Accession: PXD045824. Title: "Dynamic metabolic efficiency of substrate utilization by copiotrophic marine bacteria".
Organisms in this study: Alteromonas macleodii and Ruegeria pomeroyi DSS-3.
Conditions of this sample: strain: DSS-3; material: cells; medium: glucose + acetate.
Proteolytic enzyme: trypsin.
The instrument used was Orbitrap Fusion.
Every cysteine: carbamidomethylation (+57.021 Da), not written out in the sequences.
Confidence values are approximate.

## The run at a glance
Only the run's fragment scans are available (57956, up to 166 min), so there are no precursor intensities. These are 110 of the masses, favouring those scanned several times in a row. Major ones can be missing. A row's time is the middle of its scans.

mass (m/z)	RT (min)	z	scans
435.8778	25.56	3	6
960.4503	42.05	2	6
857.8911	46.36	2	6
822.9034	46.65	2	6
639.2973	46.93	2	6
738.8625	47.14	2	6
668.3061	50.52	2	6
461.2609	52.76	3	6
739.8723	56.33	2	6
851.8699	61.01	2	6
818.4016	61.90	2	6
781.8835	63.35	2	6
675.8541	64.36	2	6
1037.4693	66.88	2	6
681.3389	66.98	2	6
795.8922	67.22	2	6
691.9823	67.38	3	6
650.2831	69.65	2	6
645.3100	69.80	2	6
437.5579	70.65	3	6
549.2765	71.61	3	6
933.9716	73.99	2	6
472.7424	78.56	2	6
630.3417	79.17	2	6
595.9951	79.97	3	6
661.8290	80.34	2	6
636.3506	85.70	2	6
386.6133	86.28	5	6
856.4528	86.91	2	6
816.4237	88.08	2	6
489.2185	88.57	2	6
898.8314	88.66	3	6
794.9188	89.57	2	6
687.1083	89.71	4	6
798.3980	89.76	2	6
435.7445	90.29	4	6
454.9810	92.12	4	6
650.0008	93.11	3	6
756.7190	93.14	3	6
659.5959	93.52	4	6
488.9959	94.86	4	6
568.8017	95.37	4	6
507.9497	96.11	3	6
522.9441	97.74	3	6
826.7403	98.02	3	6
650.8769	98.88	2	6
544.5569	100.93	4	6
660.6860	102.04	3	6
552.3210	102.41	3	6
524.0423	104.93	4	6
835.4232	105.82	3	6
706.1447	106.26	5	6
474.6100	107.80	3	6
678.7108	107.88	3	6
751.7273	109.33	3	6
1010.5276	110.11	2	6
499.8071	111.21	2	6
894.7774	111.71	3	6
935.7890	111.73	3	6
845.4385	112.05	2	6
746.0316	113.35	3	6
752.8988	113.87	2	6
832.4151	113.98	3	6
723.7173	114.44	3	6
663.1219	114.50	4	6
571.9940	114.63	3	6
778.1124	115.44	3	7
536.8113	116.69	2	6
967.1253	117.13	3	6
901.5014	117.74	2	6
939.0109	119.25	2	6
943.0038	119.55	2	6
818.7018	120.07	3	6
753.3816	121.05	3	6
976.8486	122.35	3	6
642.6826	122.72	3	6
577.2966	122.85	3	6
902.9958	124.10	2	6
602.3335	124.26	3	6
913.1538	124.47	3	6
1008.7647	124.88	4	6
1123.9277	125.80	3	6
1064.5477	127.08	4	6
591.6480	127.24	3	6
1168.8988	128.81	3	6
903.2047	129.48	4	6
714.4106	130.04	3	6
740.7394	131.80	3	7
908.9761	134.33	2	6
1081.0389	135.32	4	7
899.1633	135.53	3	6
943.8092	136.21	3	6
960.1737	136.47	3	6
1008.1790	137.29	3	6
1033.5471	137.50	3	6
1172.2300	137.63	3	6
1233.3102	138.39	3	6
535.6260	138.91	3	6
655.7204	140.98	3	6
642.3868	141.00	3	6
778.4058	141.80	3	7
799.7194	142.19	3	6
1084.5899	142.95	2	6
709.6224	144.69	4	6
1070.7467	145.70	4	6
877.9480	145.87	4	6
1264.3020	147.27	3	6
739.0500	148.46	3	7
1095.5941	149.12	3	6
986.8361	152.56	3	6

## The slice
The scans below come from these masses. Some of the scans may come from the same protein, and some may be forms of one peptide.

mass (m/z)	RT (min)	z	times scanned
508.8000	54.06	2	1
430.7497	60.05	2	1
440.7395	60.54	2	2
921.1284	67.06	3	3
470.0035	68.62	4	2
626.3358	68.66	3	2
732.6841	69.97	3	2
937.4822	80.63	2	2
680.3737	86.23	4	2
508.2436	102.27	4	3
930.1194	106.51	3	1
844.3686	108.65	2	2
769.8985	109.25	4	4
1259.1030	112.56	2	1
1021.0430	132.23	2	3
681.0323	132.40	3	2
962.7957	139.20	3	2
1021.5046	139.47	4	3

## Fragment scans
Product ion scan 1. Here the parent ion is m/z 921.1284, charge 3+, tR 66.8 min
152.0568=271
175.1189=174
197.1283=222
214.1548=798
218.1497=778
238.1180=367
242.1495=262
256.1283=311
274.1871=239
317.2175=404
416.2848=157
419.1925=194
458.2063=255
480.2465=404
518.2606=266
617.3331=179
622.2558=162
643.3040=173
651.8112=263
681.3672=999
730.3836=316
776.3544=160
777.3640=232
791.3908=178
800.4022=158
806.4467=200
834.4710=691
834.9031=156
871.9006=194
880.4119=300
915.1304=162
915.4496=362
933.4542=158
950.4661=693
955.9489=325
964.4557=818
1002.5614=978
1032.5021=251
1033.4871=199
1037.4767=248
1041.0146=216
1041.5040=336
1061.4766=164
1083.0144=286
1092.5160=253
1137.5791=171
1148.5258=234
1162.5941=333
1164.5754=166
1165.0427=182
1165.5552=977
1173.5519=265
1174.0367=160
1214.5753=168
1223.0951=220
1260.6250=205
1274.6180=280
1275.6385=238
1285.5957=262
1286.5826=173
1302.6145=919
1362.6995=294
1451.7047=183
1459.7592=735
Proposed peptide: QIPARDPGDSQHPSLCPAPGTYVVAK
ID confidence: 99%
Peaks accounted for: 214.1548 a2, 218.1497 y2, 238.1180 internal PGT-H2O, 242.1495 b2, 256.1283 internal PGT, 317.2175 y3, 416.2848 y4, 419.1925 internal PGTY, 458.2063 internal PSLC, 518.2606 internal PGTYV, 617.3331 internal PGTYVV, 622.2558 internal PGDSQH, 643.3040 b12-NH3++, 651.8112 b12++, 681.3672 b6, 730.3836 y14++, 791.3908 b15-H2O++, 800.4022 b15++, 834.4710 y8, 871.9006 b16-NH3++, 880.4119 b16++, 915.1304 precursor-H2O+++, 915.4496 precursor-NH3+++, 950.4661 b9, 955.9489 b18-NH3++, 964.4557 b18++, 1002.5614 y10, 1041.0146 y20++, 1041.5040 b20++, 1083.0144 b21-H2O++, 1148.5258 b11-NH3, 1162.5941 y11, 1165.0427 b22-NH3++, 1165.5552 b11, 1173.5519 b22++, 1214.5753 b23-NH3++, 1223.0951 b23++, 1260.6250 y24++, 1274.6180 a12, 1285.5957 b12-NH3, 1302.6145 b12, 1362.6995 y13, 1459.7592 y14

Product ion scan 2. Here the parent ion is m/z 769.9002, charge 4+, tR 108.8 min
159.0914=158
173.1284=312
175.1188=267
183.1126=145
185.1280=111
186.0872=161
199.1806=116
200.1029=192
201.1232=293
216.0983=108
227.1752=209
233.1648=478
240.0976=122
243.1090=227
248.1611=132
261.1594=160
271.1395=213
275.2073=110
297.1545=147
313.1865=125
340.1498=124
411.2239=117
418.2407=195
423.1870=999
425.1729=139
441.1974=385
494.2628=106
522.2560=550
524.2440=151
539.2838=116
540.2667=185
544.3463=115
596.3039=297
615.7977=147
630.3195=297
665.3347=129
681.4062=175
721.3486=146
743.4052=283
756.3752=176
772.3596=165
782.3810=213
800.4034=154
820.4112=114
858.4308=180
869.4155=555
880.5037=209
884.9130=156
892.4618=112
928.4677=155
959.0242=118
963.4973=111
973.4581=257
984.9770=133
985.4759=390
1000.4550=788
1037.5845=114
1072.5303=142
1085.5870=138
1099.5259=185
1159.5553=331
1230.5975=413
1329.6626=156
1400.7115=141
Proposed peptide: FIKQQYQTNAAALAQAVASVDDLPDKDR
ID confidence: 99%
Peaks accounted for: 175.1188 y1, 233.1648 a2, 261.1594 b2, 271.1395 internal AQA, 313.1865 internal LAQ, 418.2407 y3, 441.1974 internal DDLP, 615.7977 y11++, 630.3195 y5, 665.3347 y12++, 743.4052 y6, 756.3752 y14-NH3++, 800.4034 y15++, 858.4308 y7, 892.4618 y17++, 963.4973 y19++, 973.4581 y8, 1072.5303 y9, 1159.5553 y10, 1230.5975 y11, 1329.6626 y12, 1400.7115 y13
Looks chimeric with: ANGVTVEEGDDWWAVHGLGIGK [z=3] - 186.0872 b2, 243.1090 b3, 544.3463 y6, 681.4062 y7, 1037.5845 y10

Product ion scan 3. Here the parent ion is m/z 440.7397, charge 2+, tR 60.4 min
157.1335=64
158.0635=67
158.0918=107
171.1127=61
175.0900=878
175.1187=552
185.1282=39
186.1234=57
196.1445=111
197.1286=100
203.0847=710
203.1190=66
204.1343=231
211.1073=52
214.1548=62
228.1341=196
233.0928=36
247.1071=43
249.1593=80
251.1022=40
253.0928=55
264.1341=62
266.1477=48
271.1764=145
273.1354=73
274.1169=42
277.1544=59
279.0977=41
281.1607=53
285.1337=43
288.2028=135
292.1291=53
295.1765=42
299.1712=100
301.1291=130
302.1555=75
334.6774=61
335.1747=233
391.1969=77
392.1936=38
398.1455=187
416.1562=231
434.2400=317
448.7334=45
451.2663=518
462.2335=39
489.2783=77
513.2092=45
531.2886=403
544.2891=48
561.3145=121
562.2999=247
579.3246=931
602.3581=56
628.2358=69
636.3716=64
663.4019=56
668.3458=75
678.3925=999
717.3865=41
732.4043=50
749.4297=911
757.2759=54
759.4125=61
Proposed peptide: MAVQYLR
ID confidence: 99%
Peaks accounted for: 158.0918 y1-NH3, 171.1127 internal AV, 175.0900 a2, 175.1187 y1, 203.0847 b2, 228.1341 internal VQ, 249.1593 internal YL-CO, 264.1341 internal QY-CO, 271.1764 y2-NH3, 277.1544 internal YL, 288.2028 y2, 292.1291 internal QY, 299.1712 internal AVQ, 302.1555 b3, 391.1969 internal VQY, 434.2400 y3-NH3, 451.2663 y3, 462.2335 internal AVQY, 561.3145 y4-H2O, 562.2999 y4-NH3, 579.3246 y4, 678.3925 y5, 732.4043 y6-NH3, 749.4297 y6

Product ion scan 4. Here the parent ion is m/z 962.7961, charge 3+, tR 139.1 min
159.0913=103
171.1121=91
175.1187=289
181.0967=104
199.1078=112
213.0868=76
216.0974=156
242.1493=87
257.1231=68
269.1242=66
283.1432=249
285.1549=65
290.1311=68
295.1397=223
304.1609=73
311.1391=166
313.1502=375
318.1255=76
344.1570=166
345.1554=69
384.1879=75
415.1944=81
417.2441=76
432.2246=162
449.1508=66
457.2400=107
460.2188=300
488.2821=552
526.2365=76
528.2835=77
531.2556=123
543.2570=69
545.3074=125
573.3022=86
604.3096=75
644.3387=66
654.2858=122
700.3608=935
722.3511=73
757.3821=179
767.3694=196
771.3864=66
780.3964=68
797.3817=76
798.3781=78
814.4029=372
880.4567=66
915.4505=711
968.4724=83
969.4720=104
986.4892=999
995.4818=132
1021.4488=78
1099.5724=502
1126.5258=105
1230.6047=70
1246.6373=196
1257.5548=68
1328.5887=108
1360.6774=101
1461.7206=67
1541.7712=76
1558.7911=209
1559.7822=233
Proposed peptide: YFSQQIIDMMAPTNFLATNPDALER
ID confidence: 99%
Peaks accounted for: 171.1121 internal PT-CO, 175.1187 y1, 181.0967 internal PT-H2O, 199.1078 internal PT, 213.0868 internal PD, 216.0974 internal SQ, 242.1493 internal QI, 257.1231 internal QQ, 283.1432 a2, 295.1397 internal PTN-H2O, 304.1609 y2, 311.1391 b2, 313.1502 internal PTN, 344.1570 internal SQQ, 384.1879 internal APTN, 417.2441 y3, 449.1508 internal DMMA, 457.2400 internal SQQI, 460.2188 internal PTNF, 488.2821 y4, 573.3022 internal PTNFL, 644.3387 internal PTNFLA, 654.2858 b5, 700.3608 y6, 767.3694 b6, 771.3864 y14-NH3++, 797.3817 y7-NH3, 798.3781 y7-NH3 M+1, 814.4029 y7, 880.4567 b7, 915.4505 y8, 968.4724 y9-H2O, 986.4892 y9, 995.4818 b8, 1099.5724 y10, 1126.5258 b9, 1246.6373 y11, 1257.5548 b10, 1328.5887 b11, 1360.6774 y12, 1461.7206 y13, 1558.7911 y14, 1559.7822 y14 M+1

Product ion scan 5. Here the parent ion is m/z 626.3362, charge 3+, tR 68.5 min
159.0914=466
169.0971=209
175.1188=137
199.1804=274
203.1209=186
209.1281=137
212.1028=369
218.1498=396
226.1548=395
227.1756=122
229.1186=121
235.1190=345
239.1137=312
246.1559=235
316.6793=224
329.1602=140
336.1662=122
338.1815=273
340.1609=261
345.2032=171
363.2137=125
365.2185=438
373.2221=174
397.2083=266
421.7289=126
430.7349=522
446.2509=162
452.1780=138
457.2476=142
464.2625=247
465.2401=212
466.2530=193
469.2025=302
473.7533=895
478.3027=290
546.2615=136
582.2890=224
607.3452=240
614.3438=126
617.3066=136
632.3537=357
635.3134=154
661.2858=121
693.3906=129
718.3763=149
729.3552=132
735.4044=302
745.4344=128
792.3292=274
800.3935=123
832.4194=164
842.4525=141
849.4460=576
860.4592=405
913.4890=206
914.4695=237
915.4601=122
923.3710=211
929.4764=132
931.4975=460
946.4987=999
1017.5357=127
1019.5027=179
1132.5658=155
Proposed peptide: KPHTPALDAPNQELFAK
ID confidence: 99%
Peaks accounted for: 169.0971 internal PA, 209.1281 b2-NH3, 212.1028 internal PN, 218.1498 y2, 226.1548 b2, 229.1186 internal LD, 235.1190 internal PH, 239.1137 internal HT, 316.6793 b6++, 336.1662 internal PHT, 340.1609 internal PNQ, 345.2032 b3-H2O, 363.2137 b3, 365.2185 y3, 373.2221 b7++, 397.2083 internal PALD, 421.7289 b8-H2O++, 430.7349 b8++, 446.2509 b4-H2O, 457.2476 b9-H2O++, 464.2625 b4, 465.2401 y8-NH3++, 466.2530 b9++, 469.2025 internal PNQE, 473.7533 y8++, 478.3027 y4, 582.2890 internal PNQEL, 607.3452 y5, 614.3438 b6-H2O, 632.3537 b6, 718.3763 y6-NH3, 729.3552 internal PNQELF, 735.4044 y6, 745.4344 b7, 832.4194 y7-NH3, 842.4525 b8-H2O, 849.4460 y7, 860.4592 b8, 913.4890 b9-H2O, 914.4695 b9-NH3, 929.4764 y8-NH3, 931.4975 b9, 946.4987 y8, 1017.5357 y9, 1132.5658 y10
Looks chimeric with: AAWMMDQGDAR [z=2] - 175.1188 y1, 246.1559 y2, 329.1602 b3, 546.2615 y5, 661.2858 y6, 792.3292 y7, 923.3710 y8

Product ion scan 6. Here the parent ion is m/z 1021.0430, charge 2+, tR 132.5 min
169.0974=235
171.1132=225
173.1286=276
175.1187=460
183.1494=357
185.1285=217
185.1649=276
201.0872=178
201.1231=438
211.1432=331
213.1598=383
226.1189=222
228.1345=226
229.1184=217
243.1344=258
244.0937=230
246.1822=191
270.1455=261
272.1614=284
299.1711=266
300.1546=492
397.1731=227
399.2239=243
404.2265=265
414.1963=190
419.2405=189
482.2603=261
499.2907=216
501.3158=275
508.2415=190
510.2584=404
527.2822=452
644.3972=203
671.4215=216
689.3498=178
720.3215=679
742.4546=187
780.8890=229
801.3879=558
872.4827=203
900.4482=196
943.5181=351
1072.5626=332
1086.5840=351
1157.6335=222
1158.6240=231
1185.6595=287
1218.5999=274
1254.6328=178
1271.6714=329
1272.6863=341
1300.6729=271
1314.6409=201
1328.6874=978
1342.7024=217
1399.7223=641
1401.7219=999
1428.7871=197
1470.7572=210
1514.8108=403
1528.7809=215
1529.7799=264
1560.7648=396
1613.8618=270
Proposed peptide: GLENLITDLEANNGELVVK
ID confidence: 99%
Peaks accounted for: 171.1132 b2, 246.1822 y2, 272.1614 a3, 300.1546 b3, 397.1731 b4-NH3, 399.2239 internal GELV, 414.1963 b4, 499.2907 a5, 510.2584 b5-NH3, 527.2822 b5, 644.3972 y6, 872.4827 y8, 943.5181 y9, 1072.5626 y10, 1185.6595 y11, 1300.6729 y12, 1401.7219 y13, 1514.8108 y14

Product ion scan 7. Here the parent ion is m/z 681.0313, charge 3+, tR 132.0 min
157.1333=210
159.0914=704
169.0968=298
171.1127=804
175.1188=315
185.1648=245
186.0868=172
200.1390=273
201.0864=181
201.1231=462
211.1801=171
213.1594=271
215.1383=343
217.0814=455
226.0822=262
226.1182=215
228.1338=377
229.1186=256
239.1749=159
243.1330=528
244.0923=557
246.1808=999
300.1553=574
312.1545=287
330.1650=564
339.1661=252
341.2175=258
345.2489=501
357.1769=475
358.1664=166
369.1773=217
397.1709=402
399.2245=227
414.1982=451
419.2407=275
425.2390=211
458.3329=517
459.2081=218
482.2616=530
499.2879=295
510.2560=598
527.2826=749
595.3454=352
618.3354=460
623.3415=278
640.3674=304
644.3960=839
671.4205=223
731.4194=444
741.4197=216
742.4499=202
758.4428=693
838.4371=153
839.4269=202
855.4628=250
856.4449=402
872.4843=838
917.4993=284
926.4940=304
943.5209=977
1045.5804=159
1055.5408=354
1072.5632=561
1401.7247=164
The same neutral mass as scan 6, in a different charge state and at about the same time. The peaks in common include scan 6's b4, b5, y2, y6, y8, y9, y10 and y13.
Proposed peptide: GLENLITDLEANNGELVVK
ID confidence: 99%
Peaks accounted for: 171.1127 b2, 185.1648 internal LV-CO, 186.0868 internal AN, 200.1390 internal NL-CO, 201.0864 internal EA, 201.1231 internal DL-CO, 213.1594 internal LV, 215.1383 internal IT, 217.0814 internal TD, 226.0822 internal EN-H2O, 228.1338 internal NL, 229.1186 internal DL, 243.1330 internal LE, 244.0923 internal EN, 246.1808 y2, 300.1553 b3, 312.1545 internal ITD-H2O, 330.1650 internal ITD, 339.1661 internal LEN-H2O, 341.2175 internal NLI, 345.2489 y3, 357.1769 internal LEN, 397.1709 b4-NH3, 399.2245 internal GELV, 414.1982 b4, 458.3329 y4, 459.2081 internal TDLE, 499.2879 a5, 510.2560 b5-NH3, 527.2826 b5, 623.3415 b6-NH3, 640.3674 b6, 644.3960 y6, 741.4197 b7, 758.4428 y7, 838.4371 b8-H2O, 855.4628 y8-NH3, 856.4449 b8, 872.4843 y8, 926.4940 y9-NH3, 943.5209 y9, 1055.5408 y10-NH3, 1072.5632 y10, 1401.7247 y13

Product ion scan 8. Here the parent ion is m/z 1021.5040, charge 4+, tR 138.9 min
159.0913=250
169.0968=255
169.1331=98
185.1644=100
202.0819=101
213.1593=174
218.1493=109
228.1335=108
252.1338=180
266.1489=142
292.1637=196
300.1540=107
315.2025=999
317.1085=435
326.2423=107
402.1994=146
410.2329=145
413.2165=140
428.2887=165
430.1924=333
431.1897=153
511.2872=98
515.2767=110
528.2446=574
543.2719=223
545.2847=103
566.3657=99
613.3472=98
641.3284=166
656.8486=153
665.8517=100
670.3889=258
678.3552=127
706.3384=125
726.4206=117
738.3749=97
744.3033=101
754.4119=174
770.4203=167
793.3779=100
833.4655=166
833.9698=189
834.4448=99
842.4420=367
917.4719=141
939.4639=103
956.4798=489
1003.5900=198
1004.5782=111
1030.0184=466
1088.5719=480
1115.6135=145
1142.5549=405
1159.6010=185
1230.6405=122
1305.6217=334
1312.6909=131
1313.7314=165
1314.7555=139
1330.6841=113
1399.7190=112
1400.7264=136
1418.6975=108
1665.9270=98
Proposed peptide: SNDLIYKPAIQSYMLGETPPAFDLLYWNGDGANLPAK
ID confidence: 90%
Peaks accounted for: 159.0913 immonium W, 169.0968 internal PA, 202.0819 b2, 218.1493 y2, 228.1335 internal NL, 266.1489 internal PPA, 292.1637 internal YK, 300.1540 internal LGE, 315.2025 y3, 317.1085 b3, 402.1994 a4, 413.2165 internal PPAF, 428.2887 y4, 430.1924 b4, 431.1897 internal PAFD, 528.2446 internal PPAFD, 543.2719 b5, 641.3284 internal PPAFDL, 656.8486 b12-H2O++, 665.8517 b12++, 670.3889 y7, 706.3384 b6, 738.3749 b13-H2O++, 834.4448 b7, 842.4420 y9, 939.4639 y10-NH3, 956.4798 y10, 1030.0184 y19++, 1115.6135 b10, 1142.5549 y11, 1305.6217 y12, 1312.6909 b12-H2O, 1330.6841 b12, 1418.6975 y13
Looks chimeric with: VILLTDAASSIPATIQPSGQTALITGDNTAAPVVDFLENR [z=4] - 213.1593 b2, 326.2423 b3, 678.3552 y5, 793.3779 y6, 1088.5719 y9, 1159.6010 y10, 1230.6405 y11

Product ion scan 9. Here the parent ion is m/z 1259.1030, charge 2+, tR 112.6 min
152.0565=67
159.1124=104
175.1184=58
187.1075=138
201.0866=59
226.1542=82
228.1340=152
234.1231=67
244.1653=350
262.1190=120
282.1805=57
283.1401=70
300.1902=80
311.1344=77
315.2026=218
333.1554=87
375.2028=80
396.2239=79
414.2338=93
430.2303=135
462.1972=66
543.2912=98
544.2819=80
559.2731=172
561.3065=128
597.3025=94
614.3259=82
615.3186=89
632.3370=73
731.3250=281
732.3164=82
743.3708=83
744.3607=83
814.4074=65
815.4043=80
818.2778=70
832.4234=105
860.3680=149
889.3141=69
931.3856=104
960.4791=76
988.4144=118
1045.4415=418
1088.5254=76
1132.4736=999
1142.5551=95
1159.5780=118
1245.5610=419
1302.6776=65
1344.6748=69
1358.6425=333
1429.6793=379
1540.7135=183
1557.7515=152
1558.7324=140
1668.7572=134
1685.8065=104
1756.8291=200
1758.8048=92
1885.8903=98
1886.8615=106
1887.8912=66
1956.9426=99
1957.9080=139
Proposed peptide: SVLNFAEAQQALISGGAEGDEDAPK
ID confidence: 99%
Peaks accounted for: 159.1124 a2, 187.1075 b2, 201.0866 internal AE, 226.1542 y2-H2O, 228.1340 internal LN, 234.1231 internal NF-CO, 244.1653 y2, 262.1190 internal NF, 282.1805 b3-H2O, 300.1902 b3, 315.2026 y3, 333.1554 internal NFA, 375.2028 internal LNF, 396.2239 b4-H2O, 414.2338 b4, 430.2303 y4, 462.1972 internal NFAE, 543.2912 b5-H2O, 544.2819 b5-NH3, 559.2731 y5, 561.3065 b5, 614.3259 b6-H2O, 615.3186 b6-NH3, 632.3370 b6, 731.3250 y7, 743.3708 b7-H2O, 744.3607 b7-NH3, 814.4074 b8-H2O, 815.4043 b8-NH3, 832.4234 b8, 860.3680 y8, 931.3856 y9, 960.4791 b9, 988.4144 y10, 1045.4415 y11, 1088.5254 b10, 1132.4736 y12, 1142.5551 b11-NH3, 1159.5780 b11, 1245.5610 y13, 1358.6425 y14, 1429.6793 y15, 1540.7135 y16-NH3, 1557.7515 y16, 1668.7572 y17-NH3, 1685.8065 y17, 1756.8291 y18, 1885.8903 y19, 1956.9426 y20

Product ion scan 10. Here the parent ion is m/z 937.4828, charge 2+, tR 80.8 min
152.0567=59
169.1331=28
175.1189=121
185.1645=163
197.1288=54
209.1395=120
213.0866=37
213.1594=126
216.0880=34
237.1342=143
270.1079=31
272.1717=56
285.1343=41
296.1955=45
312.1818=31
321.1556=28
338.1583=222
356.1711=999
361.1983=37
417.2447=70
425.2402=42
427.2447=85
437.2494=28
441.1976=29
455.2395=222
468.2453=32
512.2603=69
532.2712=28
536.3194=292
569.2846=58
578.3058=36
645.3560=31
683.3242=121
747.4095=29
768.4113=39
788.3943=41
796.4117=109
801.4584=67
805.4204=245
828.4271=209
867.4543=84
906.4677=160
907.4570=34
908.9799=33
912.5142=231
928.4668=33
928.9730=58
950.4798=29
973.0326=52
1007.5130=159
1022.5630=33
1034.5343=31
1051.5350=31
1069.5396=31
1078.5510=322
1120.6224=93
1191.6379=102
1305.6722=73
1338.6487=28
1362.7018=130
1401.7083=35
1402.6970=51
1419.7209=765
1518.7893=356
Proposed peptide: AFHVGGNIATTPGDVVYR
ID confidence: 99%
Peaks accounted for: 175.1189 y1, 209.1395 internal HV-CO, 237.1342 internal HV, 270.1079 internal PGD, 285.1343 internal FH, 321.1556 y2-NH3, 338.1583 b3-H2O, 356.1711 b3, 427.2447 a4, 437.2494 y3, 455.2395 b4, 468.2453 internal PGDVV, 512.2603 b5, 536.3194 y4, 569.2846 b6, 683.3242 b7, 788.3943 y7-NH3, 796.4117 b8, 805.4204 y7, 828.4271 y16++, 867.4543 b9, 906.4677 y8, 928.4668 precursor-H2O++, 928.9730 precursor-NH3++, 950.4798 b10-H2O, 1007.5130 y9, 1051.5350 b11-H2O, 1069.5396 b11, 1078.5510 y10, 1191.6379 y11, 1305.6722 y12, 1338.6487 b14, 1362.7018 y13, 1401.7083 y14-H2O, 1402.6970 y14-NH3, 1419.7209 y14, 1518.7893 y15
Looks chimeric with: IVETEPVVKGQTAANSFKPAVLDNGVK [z=3] - 213.1594 b2, 417.2447 y4, 532.2712 y5, 645.3560 y6, 768.4113 b7, 912.5142 y9

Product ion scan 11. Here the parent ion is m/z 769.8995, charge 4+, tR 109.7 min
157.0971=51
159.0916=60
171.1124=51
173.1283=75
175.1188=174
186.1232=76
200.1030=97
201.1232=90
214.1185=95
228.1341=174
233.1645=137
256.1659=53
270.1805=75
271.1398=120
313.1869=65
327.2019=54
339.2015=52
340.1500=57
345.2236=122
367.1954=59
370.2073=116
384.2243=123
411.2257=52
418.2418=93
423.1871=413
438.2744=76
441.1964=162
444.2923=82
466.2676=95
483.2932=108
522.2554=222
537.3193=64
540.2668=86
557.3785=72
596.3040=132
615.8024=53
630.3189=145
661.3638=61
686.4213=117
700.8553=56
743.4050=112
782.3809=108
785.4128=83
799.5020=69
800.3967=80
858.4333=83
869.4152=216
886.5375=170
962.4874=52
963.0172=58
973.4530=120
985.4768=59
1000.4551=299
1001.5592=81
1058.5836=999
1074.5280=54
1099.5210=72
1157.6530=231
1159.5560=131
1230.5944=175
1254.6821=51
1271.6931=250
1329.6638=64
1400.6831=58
Same precursor as scan 2. The peaks in common include scan 2's y7, y8, y10, y11, y11++, y12, y13 and y15++.
Proposed peptide: FIKQQYQTNAAALAQAVASVDDLPDKDR
ID confidence: 90%
Peaks accounted for: 175.1188 y1, 186.1232 b3-H2O++, 214.1185 internal AAA, 233.1645 a2, 256.1659 internal AAL, 271.1398 internal AQA, 313.1869 internal LAQ, 327.2019 internal AAAL, 370.2073 internal AQAV, 384.2243 internal ALAQ, 418.2418 y3, 441.1964 internal DDLP, 615.8024 y11++, 630.3189 y5, 700.8553 y13++, 743.4050 y6, 800.3967 y15++, 858.4333 y7, 973.4530 y8, 1159.5560 y10, 1230.5944 y11, 1329.6638 y12, 1400.6831 y13

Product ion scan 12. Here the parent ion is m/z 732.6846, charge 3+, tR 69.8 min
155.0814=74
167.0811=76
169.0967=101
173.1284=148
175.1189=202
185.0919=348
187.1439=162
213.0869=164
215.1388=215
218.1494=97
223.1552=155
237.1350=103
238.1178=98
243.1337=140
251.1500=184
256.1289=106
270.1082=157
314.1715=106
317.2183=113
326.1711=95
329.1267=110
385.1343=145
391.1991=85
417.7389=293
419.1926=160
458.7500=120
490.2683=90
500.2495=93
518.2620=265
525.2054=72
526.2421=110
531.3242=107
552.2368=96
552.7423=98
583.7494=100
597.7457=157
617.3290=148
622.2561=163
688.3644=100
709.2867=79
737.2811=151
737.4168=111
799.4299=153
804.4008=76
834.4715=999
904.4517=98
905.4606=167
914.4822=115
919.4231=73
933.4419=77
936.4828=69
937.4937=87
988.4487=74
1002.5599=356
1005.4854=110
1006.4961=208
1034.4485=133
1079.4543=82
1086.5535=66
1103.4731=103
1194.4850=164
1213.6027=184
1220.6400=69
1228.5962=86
Relative to scan 1, this peptide measures about 565.33 Da lighter. Shared peaks include that scan's y2, y3, y8 and y10. Shifted by that mass, divided by the ion's charge: that scan's b9 to 385.1343 (b4 here), b12 to 737.2811 (b7 here), b16++ to 597.7457 (b11++ here).
Proposed peptide: DPGDSQHPSLCPAPGTYVVAK
ID confidence: 99%
Peaks accounted for: 185.0919 a2, 213.0869 b2, 218.1494 y2, 238.1178 internal PGT-H2O, 256.1289 internal PGT, 270.1082 b3, 317.2183 y3, 329.1267 internal CPA, 385.1343 b4, 417.7389 y8++, 419.1926 internal PGTY, 518.2620 internal PGTYV, 597.7457 b11++, 617.3290 internal PGTYVV, 622.2561 internal PGDSQH, 709.2867 a7, 737.2811 b7, 737.4168 y7, 834.4715 y8, 1002.5599 y10, 1034.4485 b10, 1194.4850 b11

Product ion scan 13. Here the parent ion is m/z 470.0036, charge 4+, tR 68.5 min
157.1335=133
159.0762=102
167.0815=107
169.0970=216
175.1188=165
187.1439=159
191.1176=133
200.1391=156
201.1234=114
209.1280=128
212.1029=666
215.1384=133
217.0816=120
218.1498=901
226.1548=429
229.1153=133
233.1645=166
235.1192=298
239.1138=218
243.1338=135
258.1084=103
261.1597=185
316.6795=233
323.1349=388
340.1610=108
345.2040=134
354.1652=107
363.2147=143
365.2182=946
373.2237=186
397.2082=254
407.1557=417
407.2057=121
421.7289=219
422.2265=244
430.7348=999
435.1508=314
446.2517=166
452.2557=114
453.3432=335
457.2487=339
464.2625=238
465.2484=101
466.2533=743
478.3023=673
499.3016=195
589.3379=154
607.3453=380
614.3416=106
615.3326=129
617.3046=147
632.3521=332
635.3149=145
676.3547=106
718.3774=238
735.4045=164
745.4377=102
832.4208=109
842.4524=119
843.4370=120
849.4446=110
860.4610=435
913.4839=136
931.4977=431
The same neutral mass as scan 5, at another charge and at about the same time. Shared peaks include that scan's b9, b9++, y2, y3, y4, y5, y6 and y7.
Proposed peptide: KPHTPALDAPNQELFAK
ID confidence: 99%
Peaks accounted for: 169.0970 internal PA, 200.1391 y2-H2O, 201.1234 y2-NH3, 209.1280 b2-NH3, 212.1029 internal PN, 215.1384 internal EL-CO, 218.1498 y2, 226.1548 b2, 233.1645 internal LF-CO, 235.1192 internal PH, 239.1138 internal HT, 243.1338 internal EL, 258.1084 internal QE, 261.1597 internal LF, 316.6795 b6++, 340.1610 internal PNQ, 345.2040 b3-H2O, 363.2147 b3, 365.2182 y3, 373.2237 b7++, 397.2082 internal PALD, 407.2057 internal HTPA, 421.7289 b8-H2O++, 430.7348 b8++, 446.2517 b4-H2O, 457.2487 b9-H2O++, 464.2625 b4, 466.2533 b9++, 478.3023 y4, 589.3379 y5-H2O, 607.3453 y5, 614.3416 b6-H2O, 632.3521 b6, 718.3774 y6-NH3, 735.4045 y6, 745.4377 b7, 832.4208 y7-NH3, 842.4524 b8-H2O, 843.4370 b8-NH3, 849.4446 y7, 860.4610 b8, 913.4839 b9-H2O, 931.4977 b9

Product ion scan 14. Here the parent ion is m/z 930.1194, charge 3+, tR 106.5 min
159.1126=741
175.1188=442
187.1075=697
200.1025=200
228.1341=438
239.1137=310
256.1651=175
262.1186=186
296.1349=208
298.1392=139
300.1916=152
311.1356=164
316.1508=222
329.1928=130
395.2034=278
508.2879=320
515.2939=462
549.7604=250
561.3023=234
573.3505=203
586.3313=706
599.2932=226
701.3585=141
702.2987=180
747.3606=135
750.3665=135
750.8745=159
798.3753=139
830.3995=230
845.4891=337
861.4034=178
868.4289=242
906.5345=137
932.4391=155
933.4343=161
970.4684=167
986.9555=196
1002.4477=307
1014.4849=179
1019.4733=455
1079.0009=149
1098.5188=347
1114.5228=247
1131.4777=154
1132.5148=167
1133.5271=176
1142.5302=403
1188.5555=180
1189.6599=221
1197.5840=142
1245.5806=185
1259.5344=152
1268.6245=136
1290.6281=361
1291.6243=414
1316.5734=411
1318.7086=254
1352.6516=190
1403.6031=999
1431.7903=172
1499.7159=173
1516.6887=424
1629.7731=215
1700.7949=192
Relative to scan 9, this peptide measures about 271.14 Da heavier. Recurring here: that scan's b2, b3 and b5. Shifted by that mass: scan 9's y4 to 701.3585 (y6 here), y5 to 830.3995 (y7 here), y7 to 1002.4477 (y9 here), y11 to 1316.5734 (y13 here), y12 to 1403.6031 (y14 here).
Proposed peptide: SVLNFAEAQQALISGGAEGDEDAPKDR
ID confidence: 99%
Peaks accounted for: 159.1126 a2, 175.1188 y1, 187.1075 b2, 200.1025 internal AQ, 228.1341 internal LN, 262.1186 internal NF, 300.1916 b3, 515.2939 y4, 561.3023 b5, 586.3313 y5, 701.3585 y6, 702.2987 y14++, 830.3995 y7, 1002.4477 y9, 1014.4849 y20++, 1079.0009 y21++, 1114.5228 y22++, 1131.4777 y10, 1316.5734 y13, 1403.6031 y14, 1516.6887 y15, 1629.7731 y16, 1700.7949 y17
Looks chimeric with: AASRPVNDSAEVAQVGTISANGESEIGR [z=3] - 747.3606 y7, 861.4034 y8, 932.4391 y9, 1019.4733 y10, 1098.5188 b11, 1197.5840 b12, 1268.6245 b13, 1290.6281 y13

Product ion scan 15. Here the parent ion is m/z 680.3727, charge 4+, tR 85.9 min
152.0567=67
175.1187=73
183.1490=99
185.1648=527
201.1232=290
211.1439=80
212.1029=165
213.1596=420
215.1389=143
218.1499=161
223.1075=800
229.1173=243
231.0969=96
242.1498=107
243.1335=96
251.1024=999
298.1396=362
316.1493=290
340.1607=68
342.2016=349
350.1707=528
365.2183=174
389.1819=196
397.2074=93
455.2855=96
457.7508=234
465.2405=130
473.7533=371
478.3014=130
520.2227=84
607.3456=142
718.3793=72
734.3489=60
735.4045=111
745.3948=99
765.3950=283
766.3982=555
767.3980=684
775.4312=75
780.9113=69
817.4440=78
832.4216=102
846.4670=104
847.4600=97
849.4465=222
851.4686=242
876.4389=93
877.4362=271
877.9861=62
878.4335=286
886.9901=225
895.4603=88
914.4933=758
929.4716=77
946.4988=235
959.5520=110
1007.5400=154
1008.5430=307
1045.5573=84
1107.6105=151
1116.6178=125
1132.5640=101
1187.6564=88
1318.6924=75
Against scan 5, the neutral mass is about 841.47 Da heavier. Recurring here: scan 5's y3, y4, y5, y6, y7, y8, y8++ and y10. Shifted by that mass, divided by the ion's charge: that scan's b8++ to 851.4686 (b16++ here), b9++ to 886.9901 (b17++ here).
Proposed peptide: LVEIMAGKKPHTPALDAPNQELFAK
ID confidence: 99%
Peaks accounted for: 185.1648 a2, 201.1232 y2-NH3, 213.1596 b2, 218.1499 y2, 340.1607 internal PNQ, 342.2016 b3, 365.2183 y3, 397.2074 internal PALD, 455.2855 b4, 465.2405 y8-NH3++, 473.7533 y8++, 478.3014 y4, 607.3456 y5, 718.3793 y6-NH3, 735.4045 y6, 832.4216 y7-NH3, 849.4465 y7, 851.4686 b16++, 877.9861 b17-H2O++, 886.9901 b17++, 929.4716 y8-NH3, 946.4988 y8, 1132.5640 y10, 1187.6564 b11-NH3

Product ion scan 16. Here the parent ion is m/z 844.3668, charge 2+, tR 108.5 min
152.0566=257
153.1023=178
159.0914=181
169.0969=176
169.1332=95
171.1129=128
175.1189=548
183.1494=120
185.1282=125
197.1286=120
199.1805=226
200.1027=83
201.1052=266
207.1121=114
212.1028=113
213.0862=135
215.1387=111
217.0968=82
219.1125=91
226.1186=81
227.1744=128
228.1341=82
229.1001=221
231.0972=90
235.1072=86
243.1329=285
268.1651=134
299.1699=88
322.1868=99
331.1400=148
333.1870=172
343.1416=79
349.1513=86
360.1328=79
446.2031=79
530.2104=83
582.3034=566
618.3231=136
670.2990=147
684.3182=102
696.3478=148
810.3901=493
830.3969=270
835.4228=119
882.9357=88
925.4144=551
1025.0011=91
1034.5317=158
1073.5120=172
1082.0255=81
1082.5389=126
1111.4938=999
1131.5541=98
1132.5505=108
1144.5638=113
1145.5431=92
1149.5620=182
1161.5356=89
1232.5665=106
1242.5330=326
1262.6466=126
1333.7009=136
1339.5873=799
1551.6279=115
Proposed peptide: FSNPMWDNNPYFR
ID confidence: 99%
Peaks accounted for: 159.0914 immonium W, 175.1189 y1, 201.1052 internal PM-CO, 207.1121 a2, 212.1028 internal NP, 217.0968 b2-H2O, 229.1001 internal PM, 235.1072 b2, 322.1868 y2, 331.1400 b3-H2O, 343.1416 internal NPM, 349.1513 b3, 446.2031 b4, 530.2104 internal PMWD, 582.3034 y4, 670.2990 y10++, 696.3478 y5, 810.3901 y6, 925.4144 y7, 1111.4938 y8, 1242.5330 y9, 1339.5873 y10

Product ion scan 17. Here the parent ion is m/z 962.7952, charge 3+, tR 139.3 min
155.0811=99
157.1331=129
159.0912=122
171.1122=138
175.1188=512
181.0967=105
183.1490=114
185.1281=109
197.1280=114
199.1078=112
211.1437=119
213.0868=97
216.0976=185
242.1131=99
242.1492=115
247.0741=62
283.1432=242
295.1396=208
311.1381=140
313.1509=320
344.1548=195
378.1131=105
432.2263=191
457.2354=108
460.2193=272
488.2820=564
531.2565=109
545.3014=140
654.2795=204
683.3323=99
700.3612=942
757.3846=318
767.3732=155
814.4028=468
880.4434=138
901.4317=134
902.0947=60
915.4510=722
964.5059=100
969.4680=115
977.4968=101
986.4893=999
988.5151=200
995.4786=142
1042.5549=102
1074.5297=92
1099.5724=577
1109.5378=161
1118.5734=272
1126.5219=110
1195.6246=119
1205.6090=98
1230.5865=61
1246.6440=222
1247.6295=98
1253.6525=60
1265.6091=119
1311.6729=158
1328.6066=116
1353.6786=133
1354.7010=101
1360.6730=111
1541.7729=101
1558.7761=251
The same precursor as scan 4 and at about the same time. The peaks in common include that scan's y6, y7, y8, y9, y10, y11, y12 and y14.
Proposed peptide: YFSQQIIDMMAPTNFLATNPDALER
ID confidence: 99%
Peaks accounted for: 157.1331 internal LA-CO, 171.1122 internal PT-CO, 175.1188 y1, 181.0967 internal PT-H2O, 185.1281 internal LA, 199.1078 internal PT, 213.0868 internal PD, 216.0976 internal SQ, 242.1492 internal QI, 247.0741 internal DM, 283.1432 a2, 295.1396 internal PTN-H2O, 311.1381 b2, 313.1509 internal PTN, 344.1548 internal SQQ, 378.1131 internal DMM, 460.2193 internal PTNF, 488.2820 y4, 683.3323 y6-NH3, 700.3612 y6, 767.3732 b6, 814.4028 y7, 915.4510 y8, 969.4680 y9-NH3, 986.4893 y9, 995.4786 b8, 1099.5724 y10, 1126.5219 b9, 1246.6440 y11, 1328.6066 b11, 1360.6730 y12, 1558.7761 y14

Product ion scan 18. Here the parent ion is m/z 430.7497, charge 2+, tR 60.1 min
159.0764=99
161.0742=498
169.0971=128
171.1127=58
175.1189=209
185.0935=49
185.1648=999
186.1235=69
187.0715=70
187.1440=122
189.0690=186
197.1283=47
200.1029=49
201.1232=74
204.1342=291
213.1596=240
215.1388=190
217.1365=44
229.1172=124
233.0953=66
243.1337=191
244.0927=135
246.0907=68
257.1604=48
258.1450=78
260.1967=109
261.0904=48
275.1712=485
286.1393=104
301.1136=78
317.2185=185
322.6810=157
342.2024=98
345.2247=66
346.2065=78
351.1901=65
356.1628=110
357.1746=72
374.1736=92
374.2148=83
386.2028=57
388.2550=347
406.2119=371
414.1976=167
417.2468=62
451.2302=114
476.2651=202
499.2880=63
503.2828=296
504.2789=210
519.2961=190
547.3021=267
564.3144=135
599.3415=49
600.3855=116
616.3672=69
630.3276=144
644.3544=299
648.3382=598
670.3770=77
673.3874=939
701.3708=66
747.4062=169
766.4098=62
Proposed peptide: LVEIMAGK
ID confidence: 99%
Peaks accounted for: 185.1648 a2, 186.1235 y2-H2O, 204.1342 y2, 213.1596 b2, 257.1604 y3-H2O, 258.1450 y3-NH3, 275.1712 y3, 342.2024 b3, 356.1628 internal EIM-H2O, 374.1736 internal EIM, 406.2119 y4, 519.2961 y5, 630.3276 y6-H2O, 648.3382 y6, 747.4062 y7
Looks chimeric with: GMGIDAGLK [z=2] - 189.0690 b2, 246.0907 b3, 260.1967 y2, 317.2185 y3, 388.2550 y4, 503.2828 y5, 616.3672 y6, 673.3874 y7

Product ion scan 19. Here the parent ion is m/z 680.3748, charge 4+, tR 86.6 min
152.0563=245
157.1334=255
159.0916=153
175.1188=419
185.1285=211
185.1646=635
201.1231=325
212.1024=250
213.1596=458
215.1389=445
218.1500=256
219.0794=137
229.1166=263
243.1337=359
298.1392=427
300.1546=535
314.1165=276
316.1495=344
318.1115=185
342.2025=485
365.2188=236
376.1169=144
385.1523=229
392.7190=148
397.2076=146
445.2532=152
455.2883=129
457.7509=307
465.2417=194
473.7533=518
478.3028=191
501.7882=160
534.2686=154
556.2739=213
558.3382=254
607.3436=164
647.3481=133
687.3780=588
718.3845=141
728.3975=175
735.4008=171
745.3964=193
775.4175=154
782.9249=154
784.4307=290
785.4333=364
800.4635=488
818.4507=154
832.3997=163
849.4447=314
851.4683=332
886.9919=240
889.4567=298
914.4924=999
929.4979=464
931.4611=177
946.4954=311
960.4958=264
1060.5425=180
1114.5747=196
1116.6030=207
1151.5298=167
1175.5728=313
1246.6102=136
The same precursor as scan 15. The peaks in common include that scan's y2, y3, y4, y5, y6, y7, y8 and y8++.
Proposed peptide: LVEIMAGKKPHTPALDAPNQELFAK
ID confidence: 90%
Peaks accounted for: 185.1646 a2, 201.1231 y2-NH3, 213.1596 b2, 218.1500 y2, 300.1546 internal ALD, 342.2025 b3, 365.2188 y3, 397.2076 internal PALD, 455.2883 b4, 465.2417 y8-NH3++, 473.7533 y8++, 478.3028 y4, 607.3436 y5, 718.3845 y6-NH3, 735.4008 y6, 785.4333 b22+++, 849.4447 y7, 851.4683 b16++, 886.9919 b17++, 946.4954 y8

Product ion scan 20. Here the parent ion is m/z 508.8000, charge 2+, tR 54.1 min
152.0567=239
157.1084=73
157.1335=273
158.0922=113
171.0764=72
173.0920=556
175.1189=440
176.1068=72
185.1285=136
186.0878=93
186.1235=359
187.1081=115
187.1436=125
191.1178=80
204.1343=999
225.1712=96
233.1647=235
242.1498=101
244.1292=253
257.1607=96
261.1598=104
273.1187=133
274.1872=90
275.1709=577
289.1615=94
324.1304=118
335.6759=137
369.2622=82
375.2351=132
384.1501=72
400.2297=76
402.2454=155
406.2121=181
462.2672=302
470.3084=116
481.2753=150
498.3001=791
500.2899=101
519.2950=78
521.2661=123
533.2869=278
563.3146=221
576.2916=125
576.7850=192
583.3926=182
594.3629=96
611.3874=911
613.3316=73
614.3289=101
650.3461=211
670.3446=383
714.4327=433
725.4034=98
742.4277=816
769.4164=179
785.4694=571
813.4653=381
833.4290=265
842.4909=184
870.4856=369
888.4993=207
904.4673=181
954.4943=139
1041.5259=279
Compared with scan 18, this peptide measures about 156.10 Da heavier. The peaks in common include scan 18's y2, y3, y4 and y5. Shifted by that mass: that scan's b2 to 369.2622 (b3 here), b3 to 498.3001 (b4 here).
Proposed peptide: RLVEIMAGK
ID confidence: 99%
Peaks accounted for: 186.1235 y2-H2O, 187.1081 y2-NH3, 204.1343 y2, 257.1607 y3-H2O, 275.1709 y3, 369.2622 b3, 406.2121 y4, 470.3084 a4, 481.2753 b4-NH3, 498.3001 b4, 500.2899 precursor-NH3++, 519.2950 y5, 583.3926 a5, 594.3629 b5-NH3, 611.3874 b5, 714.4327 a6, 725.4034 b6-NH3, 742.4277 b6, 785.4694 a7, 813.4653 b7, 842.4909 a8, 870.4856 b8
Looks chimeric with: TAALQSGQVHMINR [z=3] - 173.0920 b2, 175.1189 y1, 244.1292 b3, 289.1615 y2, 402.2454 y3, 533.2869 y4, 670.3446 y5, 769.4164 y6, 954.4943 y8, 1041.5259 y9

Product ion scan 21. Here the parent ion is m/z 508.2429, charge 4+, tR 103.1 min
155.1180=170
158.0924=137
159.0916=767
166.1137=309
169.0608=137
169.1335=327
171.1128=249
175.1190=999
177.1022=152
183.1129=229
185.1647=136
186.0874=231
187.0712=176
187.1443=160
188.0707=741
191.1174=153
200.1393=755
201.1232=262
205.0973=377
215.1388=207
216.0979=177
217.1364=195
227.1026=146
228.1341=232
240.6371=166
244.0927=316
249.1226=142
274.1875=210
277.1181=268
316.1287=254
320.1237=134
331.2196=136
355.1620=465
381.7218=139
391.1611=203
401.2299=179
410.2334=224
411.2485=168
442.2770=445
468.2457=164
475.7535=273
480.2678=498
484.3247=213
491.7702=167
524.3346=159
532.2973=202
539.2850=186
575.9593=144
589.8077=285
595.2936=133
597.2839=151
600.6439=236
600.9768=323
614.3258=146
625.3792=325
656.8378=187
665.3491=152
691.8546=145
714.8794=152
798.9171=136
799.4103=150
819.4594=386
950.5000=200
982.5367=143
Proposed peptide: NEFAGEGFDLMGHTLHVR
ID confidence: 98%
Peaks accounted for: 158.0924 y1-NH3, 175.1190 y1, 216.0979 a2, 244.0927 b2, 274.1875 y2, 320.1237 internal GFD, 381.7218 y6++, 391.1611 b3, 401.2299 y7-H2O++, 410.2334 y7++, 411.2485 y3, 475.7535 y8++, 524.3346 y4, 532.2973 y9++, 589.8077 y10++, 625.3792 y5, 691.8546 y12++, 819.4594 y7, 950.5000 y8

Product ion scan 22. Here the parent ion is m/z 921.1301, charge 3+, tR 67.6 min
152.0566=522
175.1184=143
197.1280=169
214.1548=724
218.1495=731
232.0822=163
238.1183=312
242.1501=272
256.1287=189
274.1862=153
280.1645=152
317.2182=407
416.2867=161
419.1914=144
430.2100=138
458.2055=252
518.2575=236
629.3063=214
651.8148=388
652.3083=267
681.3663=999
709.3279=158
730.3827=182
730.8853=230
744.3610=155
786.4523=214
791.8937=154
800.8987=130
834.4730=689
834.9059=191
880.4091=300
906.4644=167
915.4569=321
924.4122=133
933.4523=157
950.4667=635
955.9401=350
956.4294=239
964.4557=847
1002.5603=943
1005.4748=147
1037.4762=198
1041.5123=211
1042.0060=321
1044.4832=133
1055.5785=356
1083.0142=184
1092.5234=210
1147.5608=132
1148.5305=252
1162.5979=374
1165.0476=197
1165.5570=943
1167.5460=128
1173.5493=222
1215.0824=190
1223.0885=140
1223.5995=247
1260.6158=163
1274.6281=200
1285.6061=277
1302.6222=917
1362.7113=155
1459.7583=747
Same precursor as scan 1. The peaks in common include scan 1's y4, y8, y10, y11, y13, y14, y14++ and y24++.
Proposed peptide: QIPARDPGDSQHPSLCPAPGTYVVAK
ID confidence: 99%
Peaks accounted for: 214.1548 a2, 218.1495 y2, 238.1183 internal PGT-H2O, 242.1501 b2, 256.1287 internal PGT, 317.2182 y3, 416.2867 y4, 419.1914 internal PGTY, 458.2055 internal PSLC, 518.2575 internal PGTYV, 651.8148 b12++, 681.3663 b6, 730.3827 y14++, 730.8853 y14++ M+1, 834.4730 y8, 880.4091 b16++, 906.4644 y17++, 915.4569 precursor-NH3+++, 933.4523 b9-NH3, 950.4667 b9, 955.9401 b18-NH3++, 964.4557 b18++, 1002.5603 y10, 1083.0142 b21-H2O++, 1147.5608 b11-H2O, 1148.5305 b11-NH3, 1162.5979 y11, 1165.0476 b22-NH3++, 1165.5570 b11, 1173.5493 b22++, 1223.0885 b23++, 1223.5995 b23++ M+1, 1260.6158 y24++, 1274.6281 a12, 1302.6222 b12, 1362.7113 y13, 1459.7583 y14

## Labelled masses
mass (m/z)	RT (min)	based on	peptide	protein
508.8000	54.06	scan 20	RLVEIMAGK	phaC
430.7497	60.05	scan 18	LVEIMAGK	phaC
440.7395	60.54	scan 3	MAVQYLR	phaC
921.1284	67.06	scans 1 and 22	QIPARDPGDSQHPSLCPAPGTYVVAK	phaC
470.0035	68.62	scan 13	KPHTPALDAPNQELFAK	phaC
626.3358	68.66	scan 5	KPHTPALDAPNQELFAK	phaC
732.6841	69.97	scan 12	DPGDSQHPSLCPAPGTYVVAK	phaC
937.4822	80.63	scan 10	AFHVGGNIATTPGDVVYR	phaC
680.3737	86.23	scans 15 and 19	LVEIMAGKKPHTPALDAPNQELFAK	phaC
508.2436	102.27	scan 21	NEFAGEGFDLMGHTLHVR	phaC
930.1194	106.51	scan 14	SVLNFAEAQQALISGGAEGDEDAPKDR	phaC
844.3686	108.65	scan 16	FSNPMWDNNPYFR	phaC
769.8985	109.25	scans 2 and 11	FIKQQYQTNAAALAQAVASVDDLPDKDR	phaC
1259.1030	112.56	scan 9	SVLNFAEAQQALISGGAEGDEDAPK	phaC
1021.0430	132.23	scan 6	GLENLITDLEANNGELVVK	phaC
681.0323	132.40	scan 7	GLENLITDLEANNGELVVK	phaC
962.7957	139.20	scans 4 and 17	YFSQQIIDMMAPTNFLATNPDALER	phaC
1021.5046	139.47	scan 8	SNDLIYKPAIQSYMLGETPPAFDLLYWNGDGANLPAK	phaC

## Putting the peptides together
- Scans 1, 2, 3, 4, 5, 6, 7, 8, 9, 10, 11, 12, 13, 14, 15, 16, 17, 18, 19, 20, 21 and 22: 16 peptides of Poly(3-hydroxyalkanoate) polymerase (phaC, Q5LTW8). These scans cover residues 32-57, 84-110, 112-152, 157-181, 193-211, 217-234, 409-452, 458-475 and 572-597 of its 600 residues.